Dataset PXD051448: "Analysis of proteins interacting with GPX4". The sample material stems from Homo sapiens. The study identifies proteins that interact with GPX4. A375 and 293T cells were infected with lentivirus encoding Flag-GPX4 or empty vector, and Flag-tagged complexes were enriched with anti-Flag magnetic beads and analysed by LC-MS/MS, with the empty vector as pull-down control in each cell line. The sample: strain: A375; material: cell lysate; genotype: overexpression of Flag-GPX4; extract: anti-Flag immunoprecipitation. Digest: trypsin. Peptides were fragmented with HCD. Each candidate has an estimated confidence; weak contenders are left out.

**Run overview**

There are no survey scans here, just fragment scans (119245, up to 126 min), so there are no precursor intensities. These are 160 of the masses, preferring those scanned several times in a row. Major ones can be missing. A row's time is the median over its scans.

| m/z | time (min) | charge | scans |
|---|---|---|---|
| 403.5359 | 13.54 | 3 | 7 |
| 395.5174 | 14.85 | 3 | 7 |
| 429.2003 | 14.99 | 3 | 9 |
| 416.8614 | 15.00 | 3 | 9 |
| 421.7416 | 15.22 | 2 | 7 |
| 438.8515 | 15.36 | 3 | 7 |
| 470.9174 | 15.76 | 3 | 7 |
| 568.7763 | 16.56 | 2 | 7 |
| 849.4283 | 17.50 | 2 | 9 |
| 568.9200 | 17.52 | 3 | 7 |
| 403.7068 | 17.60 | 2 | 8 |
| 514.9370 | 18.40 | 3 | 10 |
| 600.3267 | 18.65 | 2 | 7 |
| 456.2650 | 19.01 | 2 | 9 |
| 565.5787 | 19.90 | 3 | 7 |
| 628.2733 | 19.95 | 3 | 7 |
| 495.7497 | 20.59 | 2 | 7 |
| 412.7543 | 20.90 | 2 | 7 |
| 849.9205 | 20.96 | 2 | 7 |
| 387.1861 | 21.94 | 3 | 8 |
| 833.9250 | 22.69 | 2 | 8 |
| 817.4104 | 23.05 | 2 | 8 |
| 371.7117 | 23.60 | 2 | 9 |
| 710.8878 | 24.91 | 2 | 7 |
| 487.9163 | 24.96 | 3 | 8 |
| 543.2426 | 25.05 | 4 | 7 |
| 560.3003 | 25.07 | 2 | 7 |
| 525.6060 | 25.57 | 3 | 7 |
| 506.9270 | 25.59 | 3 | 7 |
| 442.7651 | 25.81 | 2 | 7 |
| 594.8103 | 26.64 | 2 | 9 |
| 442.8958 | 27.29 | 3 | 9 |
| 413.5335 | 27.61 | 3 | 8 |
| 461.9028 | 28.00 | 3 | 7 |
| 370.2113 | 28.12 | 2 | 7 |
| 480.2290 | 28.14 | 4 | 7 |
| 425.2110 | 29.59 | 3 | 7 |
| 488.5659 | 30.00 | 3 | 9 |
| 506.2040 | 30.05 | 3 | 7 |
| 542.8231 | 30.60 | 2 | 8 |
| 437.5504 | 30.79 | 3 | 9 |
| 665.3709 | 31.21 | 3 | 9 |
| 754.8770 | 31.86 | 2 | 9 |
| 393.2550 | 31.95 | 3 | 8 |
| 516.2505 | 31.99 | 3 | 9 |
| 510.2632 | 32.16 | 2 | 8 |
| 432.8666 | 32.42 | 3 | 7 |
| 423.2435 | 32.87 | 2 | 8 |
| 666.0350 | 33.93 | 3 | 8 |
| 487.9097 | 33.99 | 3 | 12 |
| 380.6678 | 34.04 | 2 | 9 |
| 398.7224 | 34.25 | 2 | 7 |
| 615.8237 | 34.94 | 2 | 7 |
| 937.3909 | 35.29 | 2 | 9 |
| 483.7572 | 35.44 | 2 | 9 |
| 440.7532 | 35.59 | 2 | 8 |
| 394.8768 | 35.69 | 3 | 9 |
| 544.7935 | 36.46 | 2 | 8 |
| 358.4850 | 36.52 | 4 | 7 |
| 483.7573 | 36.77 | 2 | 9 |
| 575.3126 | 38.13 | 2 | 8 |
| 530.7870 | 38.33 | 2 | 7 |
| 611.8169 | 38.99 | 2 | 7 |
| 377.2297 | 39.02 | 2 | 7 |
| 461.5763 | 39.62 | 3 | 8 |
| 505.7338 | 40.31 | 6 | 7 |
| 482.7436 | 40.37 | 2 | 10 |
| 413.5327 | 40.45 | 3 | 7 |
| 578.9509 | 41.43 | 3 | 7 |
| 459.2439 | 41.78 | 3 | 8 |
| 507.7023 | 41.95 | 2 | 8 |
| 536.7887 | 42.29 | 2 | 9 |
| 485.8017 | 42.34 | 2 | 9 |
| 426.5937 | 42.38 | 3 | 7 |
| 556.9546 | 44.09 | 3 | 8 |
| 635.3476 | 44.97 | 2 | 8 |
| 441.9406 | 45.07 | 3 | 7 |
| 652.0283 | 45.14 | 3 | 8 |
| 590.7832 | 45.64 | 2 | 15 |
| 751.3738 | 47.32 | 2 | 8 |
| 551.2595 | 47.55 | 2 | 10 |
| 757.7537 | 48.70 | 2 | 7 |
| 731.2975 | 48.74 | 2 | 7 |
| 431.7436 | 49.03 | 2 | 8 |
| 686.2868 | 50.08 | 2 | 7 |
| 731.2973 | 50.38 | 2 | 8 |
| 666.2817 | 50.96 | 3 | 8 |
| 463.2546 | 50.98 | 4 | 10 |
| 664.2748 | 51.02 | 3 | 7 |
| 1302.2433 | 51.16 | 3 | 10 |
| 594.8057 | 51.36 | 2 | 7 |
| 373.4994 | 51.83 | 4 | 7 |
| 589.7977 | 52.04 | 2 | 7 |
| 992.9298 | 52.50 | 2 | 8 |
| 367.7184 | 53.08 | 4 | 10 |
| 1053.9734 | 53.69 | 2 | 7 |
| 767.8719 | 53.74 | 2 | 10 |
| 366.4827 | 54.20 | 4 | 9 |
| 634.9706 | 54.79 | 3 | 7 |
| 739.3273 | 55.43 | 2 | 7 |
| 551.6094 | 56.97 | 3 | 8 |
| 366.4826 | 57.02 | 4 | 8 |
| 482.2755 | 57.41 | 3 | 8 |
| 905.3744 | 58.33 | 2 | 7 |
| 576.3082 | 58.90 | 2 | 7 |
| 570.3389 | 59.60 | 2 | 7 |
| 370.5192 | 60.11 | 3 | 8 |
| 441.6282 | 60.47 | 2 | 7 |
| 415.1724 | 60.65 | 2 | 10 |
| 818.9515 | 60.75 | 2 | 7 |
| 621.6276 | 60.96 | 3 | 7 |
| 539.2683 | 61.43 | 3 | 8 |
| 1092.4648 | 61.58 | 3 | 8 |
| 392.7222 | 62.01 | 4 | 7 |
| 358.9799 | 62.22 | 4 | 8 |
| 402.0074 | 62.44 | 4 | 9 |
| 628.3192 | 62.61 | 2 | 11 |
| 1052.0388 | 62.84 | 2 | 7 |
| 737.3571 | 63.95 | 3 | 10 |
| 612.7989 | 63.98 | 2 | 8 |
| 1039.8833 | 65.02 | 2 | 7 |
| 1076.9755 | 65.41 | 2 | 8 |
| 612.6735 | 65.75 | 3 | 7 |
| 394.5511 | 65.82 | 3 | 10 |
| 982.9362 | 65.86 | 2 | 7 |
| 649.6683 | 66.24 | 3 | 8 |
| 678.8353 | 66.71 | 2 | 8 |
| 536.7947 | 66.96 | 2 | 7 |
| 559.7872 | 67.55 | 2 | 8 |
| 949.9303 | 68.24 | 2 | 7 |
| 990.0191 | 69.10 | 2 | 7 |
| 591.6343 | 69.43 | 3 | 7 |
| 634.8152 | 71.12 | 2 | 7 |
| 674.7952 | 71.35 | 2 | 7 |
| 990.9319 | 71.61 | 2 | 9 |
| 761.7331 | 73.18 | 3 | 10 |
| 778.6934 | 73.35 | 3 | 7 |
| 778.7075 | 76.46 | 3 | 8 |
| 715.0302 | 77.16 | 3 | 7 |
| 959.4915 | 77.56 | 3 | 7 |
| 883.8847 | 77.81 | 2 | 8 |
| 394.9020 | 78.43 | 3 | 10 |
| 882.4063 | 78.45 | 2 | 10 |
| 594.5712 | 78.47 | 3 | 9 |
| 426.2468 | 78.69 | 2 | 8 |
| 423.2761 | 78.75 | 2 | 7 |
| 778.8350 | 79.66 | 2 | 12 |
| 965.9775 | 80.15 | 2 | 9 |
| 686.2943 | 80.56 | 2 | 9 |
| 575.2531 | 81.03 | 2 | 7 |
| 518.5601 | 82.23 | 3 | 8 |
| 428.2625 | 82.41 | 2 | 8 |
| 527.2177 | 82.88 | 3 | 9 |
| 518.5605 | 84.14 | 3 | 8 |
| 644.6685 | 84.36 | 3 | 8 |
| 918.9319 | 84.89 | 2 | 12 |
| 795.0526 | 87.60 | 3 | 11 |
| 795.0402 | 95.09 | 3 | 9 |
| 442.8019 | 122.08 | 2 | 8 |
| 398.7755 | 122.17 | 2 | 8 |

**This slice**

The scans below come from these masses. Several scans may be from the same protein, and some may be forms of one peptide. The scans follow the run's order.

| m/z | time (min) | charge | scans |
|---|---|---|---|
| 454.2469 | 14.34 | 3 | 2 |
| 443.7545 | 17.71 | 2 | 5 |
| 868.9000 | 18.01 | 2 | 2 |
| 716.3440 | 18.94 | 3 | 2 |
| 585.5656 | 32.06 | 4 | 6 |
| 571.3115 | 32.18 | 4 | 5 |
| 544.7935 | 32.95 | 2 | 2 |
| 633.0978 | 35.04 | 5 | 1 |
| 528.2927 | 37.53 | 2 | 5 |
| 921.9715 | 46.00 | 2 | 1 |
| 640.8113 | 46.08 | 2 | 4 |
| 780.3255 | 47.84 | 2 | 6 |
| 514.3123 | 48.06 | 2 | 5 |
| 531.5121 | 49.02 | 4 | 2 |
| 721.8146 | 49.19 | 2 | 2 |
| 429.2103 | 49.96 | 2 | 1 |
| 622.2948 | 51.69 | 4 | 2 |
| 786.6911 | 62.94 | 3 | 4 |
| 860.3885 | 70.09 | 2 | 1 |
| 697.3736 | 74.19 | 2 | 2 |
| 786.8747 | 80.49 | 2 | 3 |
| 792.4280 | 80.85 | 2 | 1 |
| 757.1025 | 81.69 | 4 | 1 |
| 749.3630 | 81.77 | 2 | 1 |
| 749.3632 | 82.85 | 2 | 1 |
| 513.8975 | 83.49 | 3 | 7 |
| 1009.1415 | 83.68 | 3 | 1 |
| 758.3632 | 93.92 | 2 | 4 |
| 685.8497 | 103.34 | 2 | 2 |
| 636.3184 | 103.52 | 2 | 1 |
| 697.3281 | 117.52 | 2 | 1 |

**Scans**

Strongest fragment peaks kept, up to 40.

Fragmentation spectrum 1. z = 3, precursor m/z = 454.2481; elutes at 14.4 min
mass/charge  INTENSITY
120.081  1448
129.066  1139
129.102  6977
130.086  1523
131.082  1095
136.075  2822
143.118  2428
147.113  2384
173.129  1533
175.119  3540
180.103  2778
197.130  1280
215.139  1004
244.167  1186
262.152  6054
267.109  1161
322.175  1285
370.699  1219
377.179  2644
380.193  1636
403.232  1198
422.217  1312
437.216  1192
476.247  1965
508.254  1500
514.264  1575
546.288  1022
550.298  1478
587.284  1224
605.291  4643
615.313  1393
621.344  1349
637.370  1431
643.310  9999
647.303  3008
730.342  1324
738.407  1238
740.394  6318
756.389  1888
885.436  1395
Candidate sequences: {"AGLEHLPPAEQAK": "secure"}
Source protein: Serine/Arginine-related protein 53 (RSRC1, Q96IZ7)
Annotation:
129.066: b2
129.102: y1-H2O
130.086: y1-NH3
147.113: y1
322.175: y6^2
370.699: y7^2
508.254: b5
546.288: y5
621.344: b6
740.394: y7

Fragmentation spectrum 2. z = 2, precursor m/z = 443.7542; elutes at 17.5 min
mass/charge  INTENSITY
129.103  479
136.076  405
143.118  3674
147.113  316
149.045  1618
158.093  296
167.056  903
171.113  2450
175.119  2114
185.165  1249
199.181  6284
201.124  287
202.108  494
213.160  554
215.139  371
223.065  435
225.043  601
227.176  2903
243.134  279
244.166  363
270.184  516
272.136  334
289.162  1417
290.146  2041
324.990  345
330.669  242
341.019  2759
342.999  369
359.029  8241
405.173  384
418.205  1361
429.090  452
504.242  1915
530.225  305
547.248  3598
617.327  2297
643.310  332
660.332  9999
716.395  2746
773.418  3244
Candidate sequences: {"ILIEENR": "probable"}
Annotation:
158.093: y1-NH3
175.119: y1
199.181: a2
215.139: int(IE-CO)
227.176: b2
243.134: int(IE)
272.136: y2-NH3
289.162: y2
330.669: y5^2
418.205: y3
530.225: y4-NH3
547.248: y4
643.310: y5-NH3
660.332: y5
773.418: y6

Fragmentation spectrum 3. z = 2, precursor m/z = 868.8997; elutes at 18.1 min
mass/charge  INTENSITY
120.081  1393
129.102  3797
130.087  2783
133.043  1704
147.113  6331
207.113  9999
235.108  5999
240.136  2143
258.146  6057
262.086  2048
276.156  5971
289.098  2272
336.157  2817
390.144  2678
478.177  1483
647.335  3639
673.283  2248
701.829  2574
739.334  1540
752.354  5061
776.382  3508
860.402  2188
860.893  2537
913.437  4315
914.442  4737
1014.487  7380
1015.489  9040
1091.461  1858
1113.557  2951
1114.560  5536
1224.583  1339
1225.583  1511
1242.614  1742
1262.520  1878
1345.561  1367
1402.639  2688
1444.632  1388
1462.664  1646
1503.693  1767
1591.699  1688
Candidate sequences: {"SFTC[Carbamidomethyl]QVTHEGNTVEK": "secure"}
Annotation:
120.081: F immonium
129.102: y1-H2O
130.087: y1-NH3
133.043: C(cam) immonium
147.113: y1
207.113: a2
235.108: b2
258.146: y2-H2O
262.086: int(TC[Carbamidomethyl])
276.156: y2
289.098: int(C[Carbamidomethyl]Q)
336.157: b3
390.144: int(TC[Carbamidomethyl]Q)
478.177: b4-H2O
647.335: y6
673.283: b12-NH3^2
776.382: y7
913.437: y8
914.442: y8+i
1014.487: y9
1015.489: y9+i
1113.557: y10
1224.583: y11-NH3
1225.583: y11-NH3+i
1345.561: b12-NH3

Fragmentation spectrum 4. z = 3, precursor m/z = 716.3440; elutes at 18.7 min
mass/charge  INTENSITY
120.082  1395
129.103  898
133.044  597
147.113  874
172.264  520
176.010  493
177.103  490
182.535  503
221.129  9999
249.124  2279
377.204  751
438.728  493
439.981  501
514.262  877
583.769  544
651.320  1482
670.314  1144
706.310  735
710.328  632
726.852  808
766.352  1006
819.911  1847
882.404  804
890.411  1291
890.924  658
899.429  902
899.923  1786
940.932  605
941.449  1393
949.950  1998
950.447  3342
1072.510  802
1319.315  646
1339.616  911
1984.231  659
Candidate sequences: {"TFTC[Carbamidomethyl]SVLHEGLHNHHTEK": "probable"}
Annotation:
120.082: F immonium
129.103: y1-H2O
133.044: C(cam) immonium
147.113: y1
221.129: a2
249.124: b2
377.204: y3
514.262: y4
651.320: y5
899.429: y15^2
899.923: y15^2+i
949.950: y16^2
950.447: y16^2+i

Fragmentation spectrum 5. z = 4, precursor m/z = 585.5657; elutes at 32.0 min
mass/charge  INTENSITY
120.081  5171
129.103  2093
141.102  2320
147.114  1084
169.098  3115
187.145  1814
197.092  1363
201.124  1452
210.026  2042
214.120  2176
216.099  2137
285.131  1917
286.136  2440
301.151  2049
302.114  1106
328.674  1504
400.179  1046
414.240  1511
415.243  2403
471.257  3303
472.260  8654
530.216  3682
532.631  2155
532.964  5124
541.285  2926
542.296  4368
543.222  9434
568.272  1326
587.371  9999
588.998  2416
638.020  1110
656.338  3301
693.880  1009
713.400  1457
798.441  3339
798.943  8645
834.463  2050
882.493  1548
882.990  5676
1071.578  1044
Candidate sequences: {"VNSGAFPAPIEK[Carbamidomethyl]SISKPEGTPR": "outside chance", "VNSGAFPAPIE[Carbamidomethyl]KSISKPEGTPR": "outside chance"}
The peaks do not settle the modification site.
Annotation, taking the likeliest candidate:
120.081: F immonium
197.092: b2-NH3
214.120: b2
301.151: b3
328.674: y6^2
532.631: y14^3
656.338: y6
798.441: y14^2
882.493: y16^2
1071.578: y10

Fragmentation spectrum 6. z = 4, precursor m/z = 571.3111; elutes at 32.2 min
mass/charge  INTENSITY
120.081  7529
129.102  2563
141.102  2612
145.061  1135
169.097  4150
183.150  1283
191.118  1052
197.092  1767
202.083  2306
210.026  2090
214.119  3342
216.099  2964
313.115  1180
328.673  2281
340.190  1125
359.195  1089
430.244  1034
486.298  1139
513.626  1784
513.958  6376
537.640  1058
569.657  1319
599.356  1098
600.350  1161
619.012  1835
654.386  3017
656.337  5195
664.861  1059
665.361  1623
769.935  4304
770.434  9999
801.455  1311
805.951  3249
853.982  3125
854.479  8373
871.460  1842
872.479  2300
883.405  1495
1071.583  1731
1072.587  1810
Candidate sequences: {"VNSGAFPAPIEKSISKPEGTPR": "probable"}
Annotation:
120.081: F immonium
197.092: b2-NH3
214.119: b2
216.099: int(SGA)
328.673: y6^2
340.190: int(PIE)
430.244: y4
513.626: y14^3
569.657: y16^3
600.350: y11^2
656.337: y6
664.861: y12^2
665.361: y12^2+i
769.935: y14^2
853.982: y16^2
871.460: y8
1071.583: y10
1072.587: y10+i

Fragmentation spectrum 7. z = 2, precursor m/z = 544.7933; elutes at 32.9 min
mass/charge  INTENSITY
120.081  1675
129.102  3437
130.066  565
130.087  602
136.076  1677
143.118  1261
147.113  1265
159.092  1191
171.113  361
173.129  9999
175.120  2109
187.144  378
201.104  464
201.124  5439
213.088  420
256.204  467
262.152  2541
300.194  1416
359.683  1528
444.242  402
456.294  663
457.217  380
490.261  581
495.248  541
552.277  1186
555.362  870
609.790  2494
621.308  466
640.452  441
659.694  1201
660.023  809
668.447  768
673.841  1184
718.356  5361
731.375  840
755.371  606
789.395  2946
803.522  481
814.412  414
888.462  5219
Candidate sequences: {"TVVAPMLDSR": "secure"}
Source protein: Procollagen galactosyltransferase 1 (COLGALT1, Q8NBJ5)
Annotation:
143.118: int(VA-CO)
171.113: int(VA)
173.129: a2
175.120: y1
201.124: b2
262.152: y2
300.194: b3
359.683: y6^2
457.217: int(PMLD)
490.261: y4
621.308: y5
718.356: y6
789.395: y7
888.462: y8

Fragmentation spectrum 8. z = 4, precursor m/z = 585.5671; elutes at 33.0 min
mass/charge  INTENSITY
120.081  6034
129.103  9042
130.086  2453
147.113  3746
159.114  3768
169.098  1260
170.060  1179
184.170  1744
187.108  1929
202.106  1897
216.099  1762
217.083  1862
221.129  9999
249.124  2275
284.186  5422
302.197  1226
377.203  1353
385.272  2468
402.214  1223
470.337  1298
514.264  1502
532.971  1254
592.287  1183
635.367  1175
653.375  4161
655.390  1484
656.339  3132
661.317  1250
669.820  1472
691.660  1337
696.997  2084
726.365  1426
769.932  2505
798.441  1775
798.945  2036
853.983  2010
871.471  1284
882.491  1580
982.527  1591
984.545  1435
Candidate sequences: unknown

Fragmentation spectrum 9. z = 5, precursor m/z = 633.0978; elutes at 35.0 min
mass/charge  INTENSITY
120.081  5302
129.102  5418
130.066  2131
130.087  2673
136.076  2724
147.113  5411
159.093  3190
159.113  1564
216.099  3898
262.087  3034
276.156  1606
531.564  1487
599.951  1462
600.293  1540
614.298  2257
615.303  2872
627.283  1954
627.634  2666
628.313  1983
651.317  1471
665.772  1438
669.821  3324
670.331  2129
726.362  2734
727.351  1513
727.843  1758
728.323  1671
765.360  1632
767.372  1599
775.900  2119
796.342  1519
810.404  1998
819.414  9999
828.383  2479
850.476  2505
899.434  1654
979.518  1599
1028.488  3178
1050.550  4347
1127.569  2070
Compared with scan 4, this peptide measures about 1014.44 Da heavier. Shared peaks include that scan's y1, y5 and y15^2.
Candidate sequences: {"QKSNWEAGNTFTC[Carbamidomethyl]SVLHEGLHNHHTEK": "probable"}
Annotation:
120.081: F immonium
129.102: y1-H2O
130.066: y2-NH3^2
130.087: y1-NH3
147.113: y1
159.093: W immonium
216.099: int(NT)
262.087: int(TC[Carbamidomethyl])
276.156: y2
599.951: y15^3
627.283: b5-NH3
651.317: y5
669.821: y11^2
726.362: y12^2
765.360: y6
767.372: y13-NH3^2
775.900: y13^2
810.404: y14-H2O^2
819.414: y14^2
899.434: y15^2

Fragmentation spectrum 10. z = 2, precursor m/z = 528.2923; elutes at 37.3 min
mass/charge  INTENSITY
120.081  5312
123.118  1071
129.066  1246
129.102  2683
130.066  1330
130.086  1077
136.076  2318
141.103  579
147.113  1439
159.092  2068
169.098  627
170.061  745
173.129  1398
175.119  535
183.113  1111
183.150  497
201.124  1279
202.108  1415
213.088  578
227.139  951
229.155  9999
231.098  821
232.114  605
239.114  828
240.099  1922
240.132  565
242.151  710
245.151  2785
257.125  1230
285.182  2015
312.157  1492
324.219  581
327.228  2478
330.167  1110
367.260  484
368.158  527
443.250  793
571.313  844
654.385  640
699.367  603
Candidate sequences: {"VTELQQQPL": "secure"}
Source protein: Leucine-rich repeat-containing protein 59 (LRRC59, Q96AG4)
Annotation:
173.129: a2
183.113: b2-H2O
201.124: b2
229.155: y2
312.157: b3-H2O
330.167: b3
443.250: b4
571.313: b5
699.367: b6

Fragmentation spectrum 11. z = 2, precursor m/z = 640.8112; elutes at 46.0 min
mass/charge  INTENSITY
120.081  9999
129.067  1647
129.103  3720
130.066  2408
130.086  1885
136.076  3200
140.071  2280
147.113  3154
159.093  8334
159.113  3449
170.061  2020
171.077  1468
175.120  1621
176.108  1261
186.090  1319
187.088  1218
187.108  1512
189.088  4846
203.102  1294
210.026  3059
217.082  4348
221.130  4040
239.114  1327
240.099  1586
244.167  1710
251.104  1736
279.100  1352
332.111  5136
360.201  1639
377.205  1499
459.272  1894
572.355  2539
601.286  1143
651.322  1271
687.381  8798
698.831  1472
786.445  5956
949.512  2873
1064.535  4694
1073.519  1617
Candidate sequences: {"SEDYVDIVQGR": "secure"}
Source protein: Procollagen-lysine,2-oxoglutarate 5-dioxygenase 1 (PLOD1, Q02809)
Annotation:
136.076: Y immonium
175.120: y1
186.090: int(QG)
189.088: a2
217.082: b2
251.104: int(DY-CO)
279.100: int(DY)
332.111: b3
360.201: y3
459.272: y4
572.355: y5
687.381: y6
786.445: y7
949.512: y8
1064.535: y9

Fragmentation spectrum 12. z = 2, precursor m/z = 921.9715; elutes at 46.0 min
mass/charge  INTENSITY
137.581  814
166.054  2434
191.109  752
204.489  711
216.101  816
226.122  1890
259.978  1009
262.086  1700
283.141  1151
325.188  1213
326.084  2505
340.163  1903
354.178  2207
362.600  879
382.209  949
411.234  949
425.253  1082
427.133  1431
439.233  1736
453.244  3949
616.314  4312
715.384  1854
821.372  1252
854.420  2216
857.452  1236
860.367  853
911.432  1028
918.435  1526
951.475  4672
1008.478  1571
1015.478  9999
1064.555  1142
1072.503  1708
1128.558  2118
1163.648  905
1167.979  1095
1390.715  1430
Candidate sequences: {"[Carbamidomethyl]-APQVYVLPPPAEEM[Oxidation]TK": "favoured"}
Annotation:
226.122: b2
325.188: int(PQV)
354.178: b3
425.253: a4
453.244: b4
616.314: b5
715.384: b6
821.372: y7
918.435: y8
1015.478: y9
1128.558: y10
1390.715: y12

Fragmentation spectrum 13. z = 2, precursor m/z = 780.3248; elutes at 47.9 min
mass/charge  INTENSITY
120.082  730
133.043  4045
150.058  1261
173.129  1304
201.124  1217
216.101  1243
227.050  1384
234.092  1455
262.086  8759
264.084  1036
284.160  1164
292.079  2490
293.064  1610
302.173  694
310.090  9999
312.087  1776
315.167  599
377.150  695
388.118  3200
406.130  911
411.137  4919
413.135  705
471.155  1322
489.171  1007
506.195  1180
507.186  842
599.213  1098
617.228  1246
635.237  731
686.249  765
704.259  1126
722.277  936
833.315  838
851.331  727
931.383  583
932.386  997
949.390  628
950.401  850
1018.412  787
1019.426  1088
Candidate sequences: {"EEM[Oxidation]TQSQVSITC[Carbamidomethyl]M": "secure"}
Annotation:
133.043: C(cam) immonium
150.058: y1
173.129: int(SI-CO)
201.124: int(SI)
234.092: int(TC[Carbamidomethyl]-CO)
262.086: int(TC[Carbamidomethyl])
284.160: int(SIT-H2O)
292.079: y2-H2O
302.173: int(SIT)
310.090: y2
315.167: int(SQV)
377.150: int(M[Oxidation]TQ)
388.118: b3-H2O
406.130: b3
411.137: y3
489.171: b4-H2O
506.195: int(EM[Oxidation]TQ)
617.228: b5-H2O
635.237: b5
704.259: b6-H2O
722.277: b6
833.315: b7-NH3
931.383: b8-H2O
949.390: b8
1018.412: b9-H2O

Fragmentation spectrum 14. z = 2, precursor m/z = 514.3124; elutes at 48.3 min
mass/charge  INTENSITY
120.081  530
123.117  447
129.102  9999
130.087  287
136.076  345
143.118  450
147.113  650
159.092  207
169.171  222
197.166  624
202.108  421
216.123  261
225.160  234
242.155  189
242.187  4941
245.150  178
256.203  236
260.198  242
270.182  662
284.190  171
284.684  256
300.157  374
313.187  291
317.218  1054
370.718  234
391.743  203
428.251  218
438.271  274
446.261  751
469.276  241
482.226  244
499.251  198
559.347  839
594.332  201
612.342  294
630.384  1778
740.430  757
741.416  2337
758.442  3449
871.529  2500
Candidate sequences: {"[Carbamidomethyl]-VLQALEGLK": "probable"}
Source protein: Small ribosomal subunit protein eS19 (RPS19, P39019)
Annotation:
129.102: a1
130.087: y1-NH3
147.113: y1
242.187: a2
260.198: y2
270.182: b2
300.157: int(LEG)
313.187: int(LQA)
317.218: y3
370.718: y7-H2O^2
428.251: y4-H2O
446.261: y4
469.276: b4
559.347: y5
630.384: y6
740.430: y7-H2O
741.416: y7-NH3
758.442: y7
871.529: y8

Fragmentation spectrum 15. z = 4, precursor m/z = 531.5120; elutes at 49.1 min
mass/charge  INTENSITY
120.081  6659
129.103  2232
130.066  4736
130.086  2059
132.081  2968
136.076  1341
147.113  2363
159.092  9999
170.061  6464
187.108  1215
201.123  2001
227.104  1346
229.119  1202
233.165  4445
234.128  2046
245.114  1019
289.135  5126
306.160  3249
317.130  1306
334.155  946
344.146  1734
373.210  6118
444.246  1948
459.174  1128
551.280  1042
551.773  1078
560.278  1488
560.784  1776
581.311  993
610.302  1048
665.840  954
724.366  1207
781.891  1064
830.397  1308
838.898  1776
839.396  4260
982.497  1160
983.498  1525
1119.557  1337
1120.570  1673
Candidate sequences: {"WFIDDVEVHTAQTHAPEK": "probable"}
Annotation:
120.081: F immonium
129.103: y1-H2O
130.086: y1-NH3
147.113: y1
159.092: W immonium
187.108: y3^2
201.123: int(ID-CO)
227.104: int(PE)
229.119: int(ID)
306.160: a2
334.155: b2
344.146: int(IDD)
373.210: y3
444.246: y4
459.174: int(DDVE)
551.280: y10-H2O^2
551.773: y10-NH3^2
560.278: y10^2
560.784: y10^2+i
581.311: y5
838.898: y15^2
982.497: y9
1119.557: y10
1120.570: y10+i

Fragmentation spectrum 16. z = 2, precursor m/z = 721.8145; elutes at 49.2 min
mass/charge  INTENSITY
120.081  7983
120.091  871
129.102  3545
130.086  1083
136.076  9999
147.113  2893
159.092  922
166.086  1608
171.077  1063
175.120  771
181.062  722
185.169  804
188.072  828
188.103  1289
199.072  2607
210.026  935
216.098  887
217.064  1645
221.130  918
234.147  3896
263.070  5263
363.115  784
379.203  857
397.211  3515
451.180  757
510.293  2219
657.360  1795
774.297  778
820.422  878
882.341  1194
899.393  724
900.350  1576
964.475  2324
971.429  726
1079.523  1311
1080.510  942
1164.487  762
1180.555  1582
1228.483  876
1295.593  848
Candidate sequences: {"M[Oxidation]DTDGSYFLYSK": "secure"}
Annotation:
120.081: F immonium
129.102: y1-H2O
130.086: y1-NH3
136.076: Y immonium
147.113: y1
199.072: b2-CH4SO
234.147: y2
263.070: b2
379.203: y3-H2O
397.211: y3
510.293: y4
657.360: y5
820.422: y6
964.475: y8
1079.523: y9
1180.555: y10
1295.593: y11

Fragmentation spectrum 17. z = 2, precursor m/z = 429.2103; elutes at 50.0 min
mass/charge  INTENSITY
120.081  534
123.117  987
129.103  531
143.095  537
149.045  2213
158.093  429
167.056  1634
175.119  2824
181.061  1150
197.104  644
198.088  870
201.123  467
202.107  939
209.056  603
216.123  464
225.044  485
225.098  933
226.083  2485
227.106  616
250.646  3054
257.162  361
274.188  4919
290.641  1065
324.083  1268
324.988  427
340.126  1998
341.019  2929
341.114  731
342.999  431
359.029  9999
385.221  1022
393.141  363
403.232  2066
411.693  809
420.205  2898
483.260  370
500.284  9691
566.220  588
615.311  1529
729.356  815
Candidate sequences: {"QNDPEVR": "secure"}
Annotation:
158.093: y1-NH3
175.119: y1
225.098: b2-H2O
226.083: b2-NH3
250.646: y4^2
257.162: y2-NH3
274.188: y2
340.126: b3-H2O
341.114: b3-NH3
385.221: y3-H2O
403.232: y3
420.205: p-H2O^2
483.260: y4-NH3
500.284: y4
566.220: b5-H2O
615.311: y5
729.356: y6

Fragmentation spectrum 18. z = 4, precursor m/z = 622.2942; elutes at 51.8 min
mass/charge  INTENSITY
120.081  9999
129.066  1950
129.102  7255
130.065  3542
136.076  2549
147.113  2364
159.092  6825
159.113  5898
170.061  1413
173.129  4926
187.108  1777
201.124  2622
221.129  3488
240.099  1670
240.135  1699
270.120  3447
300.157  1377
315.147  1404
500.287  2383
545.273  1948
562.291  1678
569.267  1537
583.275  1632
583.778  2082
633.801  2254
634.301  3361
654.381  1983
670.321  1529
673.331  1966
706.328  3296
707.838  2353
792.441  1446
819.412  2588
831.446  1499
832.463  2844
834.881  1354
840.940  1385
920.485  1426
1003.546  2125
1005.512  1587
Candidate sequences: {"KETWQQGNTFTC[Carbamidomethyl]SVLHEGLHN": "probable"}
Annotation:
120.081: F immonium
159.092: W immonium
240.135: b2-H2O
270.120: y2
300.157: int(EGL)
545.273: b4
569.267: y5
583.275: y10^2
583.778: y10^2+i
633.801: y11^2
634.301: y11^2+i
673.331: b5
706.328: y6
819.412: y7
834.881: y15-NH3^2
1005.512: y9

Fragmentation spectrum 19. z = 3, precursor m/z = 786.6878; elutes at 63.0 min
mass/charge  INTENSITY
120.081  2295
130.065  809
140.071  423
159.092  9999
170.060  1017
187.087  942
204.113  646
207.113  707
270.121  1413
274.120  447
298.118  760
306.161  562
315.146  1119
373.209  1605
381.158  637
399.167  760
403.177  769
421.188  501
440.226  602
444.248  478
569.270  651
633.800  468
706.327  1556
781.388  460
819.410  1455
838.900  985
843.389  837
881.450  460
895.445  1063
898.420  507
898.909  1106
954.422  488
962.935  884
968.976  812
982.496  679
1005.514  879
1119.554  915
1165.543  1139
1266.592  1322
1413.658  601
Compared with scan 18, the neutral mass is about 128.11 Da lighter. Shared peaks include that scan's y2, y5, y6, y7, y9 and y11^2.
Candidate sequences: {"ETWQQGNTFTC[Carbamidomethyl]SVLHEGLHN": "probable"}
Annotation:
120.081: F immonium
159.092: W immonium
270.121: y2
315.146: int(WQ)
399.167: b3-H2O
440.226: y4
569.270: y5
633.800: y11^2
706.327: y6
819.410: y7
843.389: y15^2
898.420: y16-H2O^2
898.909: y16-NH3^2
962.935: y17-NH3^2
1005.514: y9
1165.543: y10
1266.592: y11
1413.658: y12

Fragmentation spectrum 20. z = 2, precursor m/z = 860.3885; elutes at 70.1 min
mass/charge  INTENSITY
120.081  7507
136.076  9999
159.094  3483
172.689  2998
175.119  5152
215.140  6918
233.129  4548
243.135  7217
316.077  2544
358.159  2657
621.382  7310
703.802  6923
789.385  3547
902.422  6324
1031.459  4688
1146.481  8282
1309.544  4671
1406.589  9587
Candidate sequences: {"ELAPYDENW[Oxidation]FYTR": "favoured"}
Source protein: Small ribosomal subunit protein eS19 (RPS19, P39019), if the peptide is right
Annotation:
120.081: F immonium
136.076: Y immonium
159.094: W immonium
175.119: y1
215.140: a2
243.135: b2
703.802: y10^2
902.422: y6
1031.459: y7
1146.481: y8
1309.544: y9
1406.589: y10

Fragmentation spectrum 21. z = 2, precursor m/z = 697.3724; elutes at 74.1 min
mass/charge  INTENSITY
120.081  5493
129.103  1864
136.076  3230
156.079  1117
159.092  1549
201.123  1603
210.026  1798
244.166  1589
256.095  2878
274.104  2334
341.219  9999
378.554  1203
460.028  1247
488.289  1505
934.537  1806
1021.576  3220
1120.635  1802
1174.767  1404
Candidate sequences: {"GSEVSSVFIFPPK": "secure"}
Annotation:
120.081: F immonium
129.103: y1-H2O
244.166: y2
256.095: b3-H2O
274.104: b3
341.219: y3
488.289: y4
934.537: y8
1021.576: y9
1120.635: y10

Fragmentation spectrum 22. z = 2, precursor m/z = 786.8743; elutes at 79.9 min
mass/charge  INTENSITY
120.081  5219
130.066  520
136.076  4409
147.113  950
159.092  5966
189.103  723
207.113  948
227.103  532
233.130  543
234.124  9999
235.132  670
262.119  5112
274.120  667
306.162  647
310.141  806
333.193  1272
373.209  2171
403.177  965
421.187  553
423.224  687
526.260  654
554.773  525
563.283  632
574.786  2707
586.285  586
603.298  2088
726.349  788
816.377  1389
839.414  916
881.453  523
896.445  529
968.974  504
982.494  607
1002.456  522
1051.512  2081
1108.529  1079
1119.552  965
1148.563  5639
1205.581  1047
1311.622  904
Candidate sequences: no confident match

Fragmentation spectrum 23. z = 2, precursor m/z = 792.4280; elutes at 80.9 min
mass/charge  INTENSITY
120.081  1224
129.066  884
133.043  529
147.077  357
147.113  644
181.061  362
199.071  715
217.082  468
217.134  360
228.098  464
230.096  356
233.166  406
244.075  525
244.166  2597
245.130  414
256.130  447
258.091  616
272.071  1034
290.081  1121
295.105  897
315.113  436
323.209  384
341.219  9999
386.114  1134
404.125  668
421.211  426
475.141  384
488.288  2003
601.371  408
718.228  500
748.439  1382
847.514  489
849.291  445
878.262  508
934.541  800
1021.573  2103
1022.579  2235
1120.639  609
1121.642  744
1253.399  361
Candidate sequences: {"IYGEPQTVLQNPPK": "uncertain"}
Source protein: Myoferlin (MYOF, Q9NZM1), if the peptide is right
Annotation:
147.113: y1
244.166: y2
323.209: y3-H2O
341.219: y3
1121.642: y10

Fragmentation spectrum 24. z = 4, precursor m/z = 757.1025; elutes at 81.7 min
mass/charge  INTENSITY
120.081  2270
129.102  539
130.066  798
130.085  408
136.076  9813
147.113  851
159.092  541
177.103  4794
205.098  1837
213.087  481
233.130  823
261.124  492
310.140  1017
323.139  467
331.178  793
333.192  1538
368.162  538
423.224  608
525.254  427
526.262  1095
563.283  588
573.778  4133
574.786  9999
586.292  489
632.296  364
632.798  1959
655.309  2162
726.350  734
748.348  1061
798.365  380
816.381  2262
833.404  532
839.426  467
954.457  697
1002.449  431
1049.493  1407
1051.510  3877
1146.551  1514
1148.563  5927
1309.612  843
Candidate sequences: {"MTQSQVSITC[Carbamidomethyl]M[Oxidation]VKGFYPPDIYTEWK": "uncertain", "M[Oxidation]TQSQVSITC[Carbamidomethyl]MVKGFYPPDIYTEWK": "outside chance"}
The peaks do not settle the modification site.
Annotation, taking the likeliest candidate:
120.081: F immonium
129.102: y1-H2O
130.085: y1-NH3
136.076: Y immonium
147.113: y1
159.092: W immonium
205.098: a2
213.087: int(PD)
233.130: int(YP-CO)
261.124: int(YP)
310.140: int(PPD)
333.192: y2
368.162: int(GFY)
423.224: int(PPDI)
526.262: y8^2
563.283: y4
574.786: y9^2
586.292: int(PPDIY)
726.350: y5
839.426: y6
954.457: y7
1051.510: y8
1148.563: y9

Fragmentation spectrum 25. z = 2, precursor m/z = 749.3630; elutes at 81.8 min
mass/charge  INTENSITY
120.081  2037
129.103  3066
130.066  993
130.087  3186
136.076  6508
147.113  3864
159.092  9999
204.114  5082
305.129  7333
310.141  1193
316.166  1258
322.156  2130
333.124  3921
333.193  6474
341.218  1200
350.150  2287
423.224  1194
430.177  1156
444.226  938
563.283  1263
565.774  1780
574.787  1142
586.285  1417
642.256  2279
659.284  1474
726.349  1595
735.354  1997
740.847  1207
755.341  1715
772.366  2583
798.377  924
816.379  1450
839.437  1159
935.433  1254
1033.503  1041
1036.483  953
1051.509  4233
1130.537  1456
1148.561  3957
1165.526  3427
Candidate sequences: none found

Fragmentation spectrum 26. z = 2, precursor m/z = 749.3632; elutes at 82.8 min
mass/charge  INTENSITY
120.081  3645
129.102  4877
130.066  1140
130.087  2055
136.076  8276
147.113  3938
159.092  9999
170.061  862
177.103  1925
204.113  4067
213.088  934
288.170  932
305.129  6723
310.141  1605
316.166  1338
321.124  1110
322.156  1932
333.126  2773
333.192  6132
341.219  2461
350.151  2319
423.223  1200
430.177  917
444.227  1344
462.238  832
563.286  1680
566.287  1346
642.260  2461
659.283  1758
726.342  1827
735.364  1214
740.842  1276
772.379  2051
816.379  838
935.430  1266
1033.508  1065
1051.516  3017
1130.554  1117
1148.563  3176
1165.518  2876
Candidate sequences: none found

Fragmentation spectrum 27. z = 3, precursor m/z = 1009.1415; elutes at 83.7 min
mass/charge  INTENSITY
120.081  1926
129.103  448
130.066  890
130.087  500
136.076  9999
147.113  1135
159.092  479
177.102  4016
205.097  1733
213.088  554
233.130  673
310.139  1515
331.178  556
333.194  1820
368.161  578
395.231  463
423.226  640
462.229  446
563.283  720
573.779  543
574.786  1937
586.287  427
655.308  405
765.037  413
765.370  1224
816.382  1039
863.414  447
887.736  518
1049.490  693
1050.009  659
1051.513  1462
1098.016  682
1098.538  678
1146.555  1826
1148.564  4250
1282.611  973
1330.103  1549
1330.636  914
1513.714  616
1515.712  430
Candidate sequences: {"MTQSQVSITC[Carbamidomethyl]M[Oxidation]VKGFYPPDIYTEWK": "uncertain", "M[Oxidation]TQSQVSITC[Carbamidomethyl]MVKGFYPPDIYTEWK": "outside chance"}
The peaks do not settle the modification site.
Annotation, taking the likeliest candidate:
120.081: F immonium
129.103: y1-H2O
130.087: y1-NH3
136.076: Y immonium
147.113: y1
159.092: W immonium
205.097: a2
213.088: int(PD)
310.139: int(PPD)
333.194: y2
368.161: int(GFY)
423.226: int(PPDI)
462.229: y3
563.283: y4
574.786: y9^2
586.287: int(PPDIY)
1051.513: y8
1148.564: y9
1282.611: b22^2
1515.712: y12

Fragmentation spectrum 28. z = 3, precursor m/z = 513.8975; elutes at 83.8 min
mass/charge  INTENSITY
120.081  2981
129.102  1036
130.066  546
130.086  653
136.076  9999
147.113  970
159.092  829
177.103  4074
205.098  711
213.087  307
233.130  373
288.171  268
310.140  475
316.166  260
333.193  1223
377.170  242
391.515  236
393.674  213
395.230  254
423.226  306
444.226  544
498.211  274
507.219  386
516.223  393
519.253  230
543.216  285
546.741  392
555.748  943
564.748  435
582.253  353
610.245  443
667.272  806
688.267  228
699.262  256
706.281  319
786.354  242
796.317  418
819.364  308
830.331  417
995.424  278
Candidate sequences: {"GFYPPDIYTEWK plus an aluminium ion in place of three protons (+23.958 Da), site not determined": "uncertain"}
Annotation:
120.081: F immonium
129.102: y1-H2O
130.086: y1-NH3
136.076: Y immonium
147.113: y1
159.092: W immonium
177.103: a2
205.098: b2
316.166: y2-NH3
333.193: y2
444.226: y3-H2O
610.245: int(PPD[Cation:Al]IY)
796.317: b7-H2O

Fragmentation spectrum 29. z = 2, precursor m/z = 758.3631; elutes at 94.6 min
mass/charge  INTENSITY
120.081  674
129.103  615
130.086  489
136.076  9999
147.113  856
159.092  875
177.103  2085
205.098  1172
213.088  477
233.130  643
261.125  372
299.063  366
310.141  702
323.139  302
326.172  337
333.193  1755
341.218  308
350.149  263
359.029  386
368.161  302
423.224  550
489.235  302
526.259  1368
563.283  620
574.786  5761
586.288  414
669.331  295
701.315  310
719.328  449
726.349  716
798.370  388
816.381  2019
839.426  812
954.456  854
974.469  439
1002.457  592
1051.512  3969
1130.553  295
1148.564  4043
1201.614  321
Candidate sequences: {"GFYPPDIYTEWK": "secure"}
Annotation:
120.081: F immonium
129.103: y1-H2O
130.086: y1-NH3
136.076: Y immonium
147.113: y1
159.092: W immonium
177.103: a2
205.098: b2
213.088: int(PD)
233.130: int(YP-CO)
261.125: int(YP)
310.141: int(PPD)
326.172: int(PDI)
333.193: y2
350.149: b3-H2O
368.161: b3
423.224: int(PPDI)
489.235: int(PDIY)
526.259: y8^2
563.283: y4
574.786: y9^2
586.288: int(PPDIY)
719.328: int(PDIYTE)
726.349: y5
839.426: y6
954.456: y7
1051.512: y8
1130.553: y9-H2O
1148.564: y9

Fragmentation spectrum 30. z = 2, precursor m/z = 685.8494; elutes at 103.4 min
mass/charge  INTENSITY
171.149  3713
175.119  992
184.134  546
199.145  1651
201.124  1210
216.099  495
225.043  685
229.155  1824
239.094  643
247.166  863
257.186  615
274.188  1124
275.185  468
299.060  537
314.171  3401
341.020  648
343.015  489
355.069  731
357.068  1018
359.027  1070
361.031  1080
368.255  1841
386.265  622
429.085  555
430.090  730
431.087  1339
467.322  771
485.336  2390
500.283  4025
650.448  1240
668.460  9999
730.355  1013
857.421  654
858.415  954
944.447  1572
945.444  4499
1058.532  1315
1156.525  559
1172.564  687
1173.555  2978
Against scan 17, this peptide measures about 513.28 Da heavier. The peaks in common include that scan's y1, y2 and y4.
Candidate sequences: {"VVDISQNDPEVR": "secure"}
Annotation:
171.149: a2
175.119: y1
199.145: b2
274.188: y2
314.171: b3
500.283: y4
857.421: y7
944.447: y8
1172.564: y10

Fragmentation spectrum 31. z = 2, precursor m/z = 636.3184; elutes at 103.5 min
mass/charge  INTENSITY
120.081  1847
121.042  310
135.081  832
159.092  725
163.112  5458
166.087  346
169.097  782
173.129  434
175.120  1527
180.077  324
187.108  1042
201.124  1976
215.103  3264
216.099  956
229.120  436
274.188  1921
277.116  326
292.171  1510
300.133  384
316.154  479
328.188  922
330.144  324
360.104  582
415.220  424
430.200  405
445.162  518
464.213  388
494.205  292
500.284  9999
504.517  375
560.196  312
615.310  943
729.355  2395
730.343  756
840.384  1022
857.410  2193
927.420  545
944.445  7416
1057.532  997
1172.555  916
Against scan 30, the neutral mass is about 99.06 Da lighter. The peaks in common include that scan's y1, y2, y4, y7, y8 and y10. Shifted by that mass: scan 30's b3 to 215.103 (b2 here).
Candidate sequences: {"VDISQNDPEVR": "secure"}
Annotation:
173.129: int(IS-CO)
175.120: y1
187.108: a2
201.124: int(IS)
215.103: b2
216.099: int(SQ)
229.120: int(DI)
274.188: y2
316.154: int(DIS)
328.188: b3
330.144: int(SQN)
415.220: b4
464.213: y8-NH3^2
500.284: y4
615.310: y5
729.355: y6
840.384: y7-NH3
857.410: y7
927.420: y8-NH3
944.445: y8
1057.532: y9
1172.555: y10

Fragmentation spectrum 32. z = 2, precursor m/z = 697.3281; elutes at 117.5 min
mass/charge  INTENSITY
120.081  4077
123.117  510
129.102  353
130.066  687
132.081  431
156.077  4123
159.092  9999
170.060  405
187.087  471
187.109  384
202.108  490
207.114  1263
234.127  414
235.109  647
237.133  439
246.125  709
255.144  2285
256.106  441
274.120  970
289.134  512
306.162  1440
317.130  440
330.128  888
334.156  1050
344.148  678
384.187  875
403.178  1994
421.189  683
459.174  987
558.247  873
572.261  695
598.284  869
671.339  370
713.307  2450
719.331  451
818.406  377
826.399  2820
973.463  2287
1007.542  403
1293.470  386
Candidate sequences: {"FSWFIDDVEVH": "secure"}
Annotation:
120.081: F immonium
156.077: y1
159.092: W immonium
207.114: a2
235.109: b2
237.133: y2-H2O
246.125: int(SW-CO)
255.144: y2
256.106: int(SW-H2O)
274.120: int(SW)
306.162: int(WF-CO)
330.128: int(DDV)
334.156: int(WF)
344.148: int(IDD)
384.187: y3
403.178: b3-H2O
421.189: b3
459.174: int(DDVE)
598.284: y5
713.307: y6
826.399: y7
973.463: y8

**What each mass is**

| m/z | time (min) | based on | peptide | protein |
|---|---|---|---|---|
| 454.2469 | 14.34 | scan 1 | AGLEHLPPAEQAK | RSRC1 |
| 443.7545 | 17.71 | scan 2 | ILIEENR | - |
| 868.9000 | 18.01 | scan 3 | SFTC[Carbamidomethyl]QVTHEGNTVEK | - |
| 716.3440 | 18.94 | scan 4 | TFTC[Carbamidomethyl]SVLHEGLHNHHTEK | - |
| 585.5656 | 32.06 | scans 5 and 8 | VNSGAFPAPIEK[Carbamidomethyl]SISKPEGTPR (only a guess) | - |
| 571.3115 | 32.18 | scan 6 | VNSGAFPAPIEKSISKPEGTPR | - |
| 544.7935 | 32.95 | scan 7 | TVVAPMLDSR | COLGALT1 |
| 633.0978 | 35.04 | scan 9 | QKSNWEAGNTFTC[Carbamidomethyl]SVLHEGLHNHHTEK | - |
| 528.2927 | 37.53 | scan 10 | VTELQQQPL | LRRC59 |
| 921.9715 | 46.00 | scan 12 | [Carbamidomethyl]-APQVYVLPPPAEEM[Oxidation]TK (uncertain) | - |
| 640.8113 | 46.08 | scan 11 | SEDYVDIVQGR | PLOD1 |
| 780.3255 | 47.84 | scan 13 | EEM[Oxidation]TQSQVSITC[Carbamidomethyl]M | - |
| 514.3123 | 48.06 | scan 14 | [Carbamidomethyl]-VLQALEGLK | RPS19 |
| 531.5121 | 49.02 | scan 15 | WFIDDVEVHTAQTHAPEK | - |
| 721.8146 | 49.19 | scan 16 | M[Oxidation]DTDGSYFLYSK | - |
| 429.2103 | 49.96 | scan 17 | QNDPEVR | - |
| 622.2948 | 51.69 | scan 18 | KETWQQGNTFTC[Carbamidomethyl]SVLHEGLHN | - |
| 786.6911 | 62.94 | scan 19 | ETWQQGNTFTC[Carbamidomethyl]SVLHEGLHN | - |
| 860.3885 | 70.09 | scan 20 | ELAPYDENW[Oxidation]FYTR (uncertain) | RPS19, if the peptide is right |
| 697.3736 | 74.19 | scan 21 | GSEVSSVFIFPPK | - |
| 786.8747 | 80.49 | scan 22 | unknown | - |
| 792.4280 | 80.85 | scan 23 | IYGEPQTVLQNPPK (only a guess) | MYOF, if the peptide is right |
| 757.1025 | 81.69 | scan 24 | MTQSQVSITC[Carbamidomethyl]M[Oxidation]VKGFYPPDIYTEWK (site uncertain) | - |
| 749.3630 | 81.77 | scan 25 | unknown | - |
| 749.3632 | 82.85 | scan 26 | unknown | - |
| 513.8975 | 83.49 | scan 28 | GFYPPDIYTEWK, carrying an aluminium ion in place of three protons (+23.958 Da) at an undetermined site (only a guess) | - |
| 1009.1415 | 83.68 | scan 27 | MTQSQVSITC[Carbamidomethyl]M[Oxidation]VKGFYPPDIYTEWK (site uncertain) | - |
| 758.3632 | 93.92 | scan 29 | GFYPPDIYTEWK | - |
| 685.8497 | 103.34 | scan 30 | VVDISQNDPEVR | - |
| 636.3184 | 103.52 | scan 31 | VDISQNDPEVR | - |
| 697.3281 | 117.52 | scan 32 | FSWFIDDVEVH | - |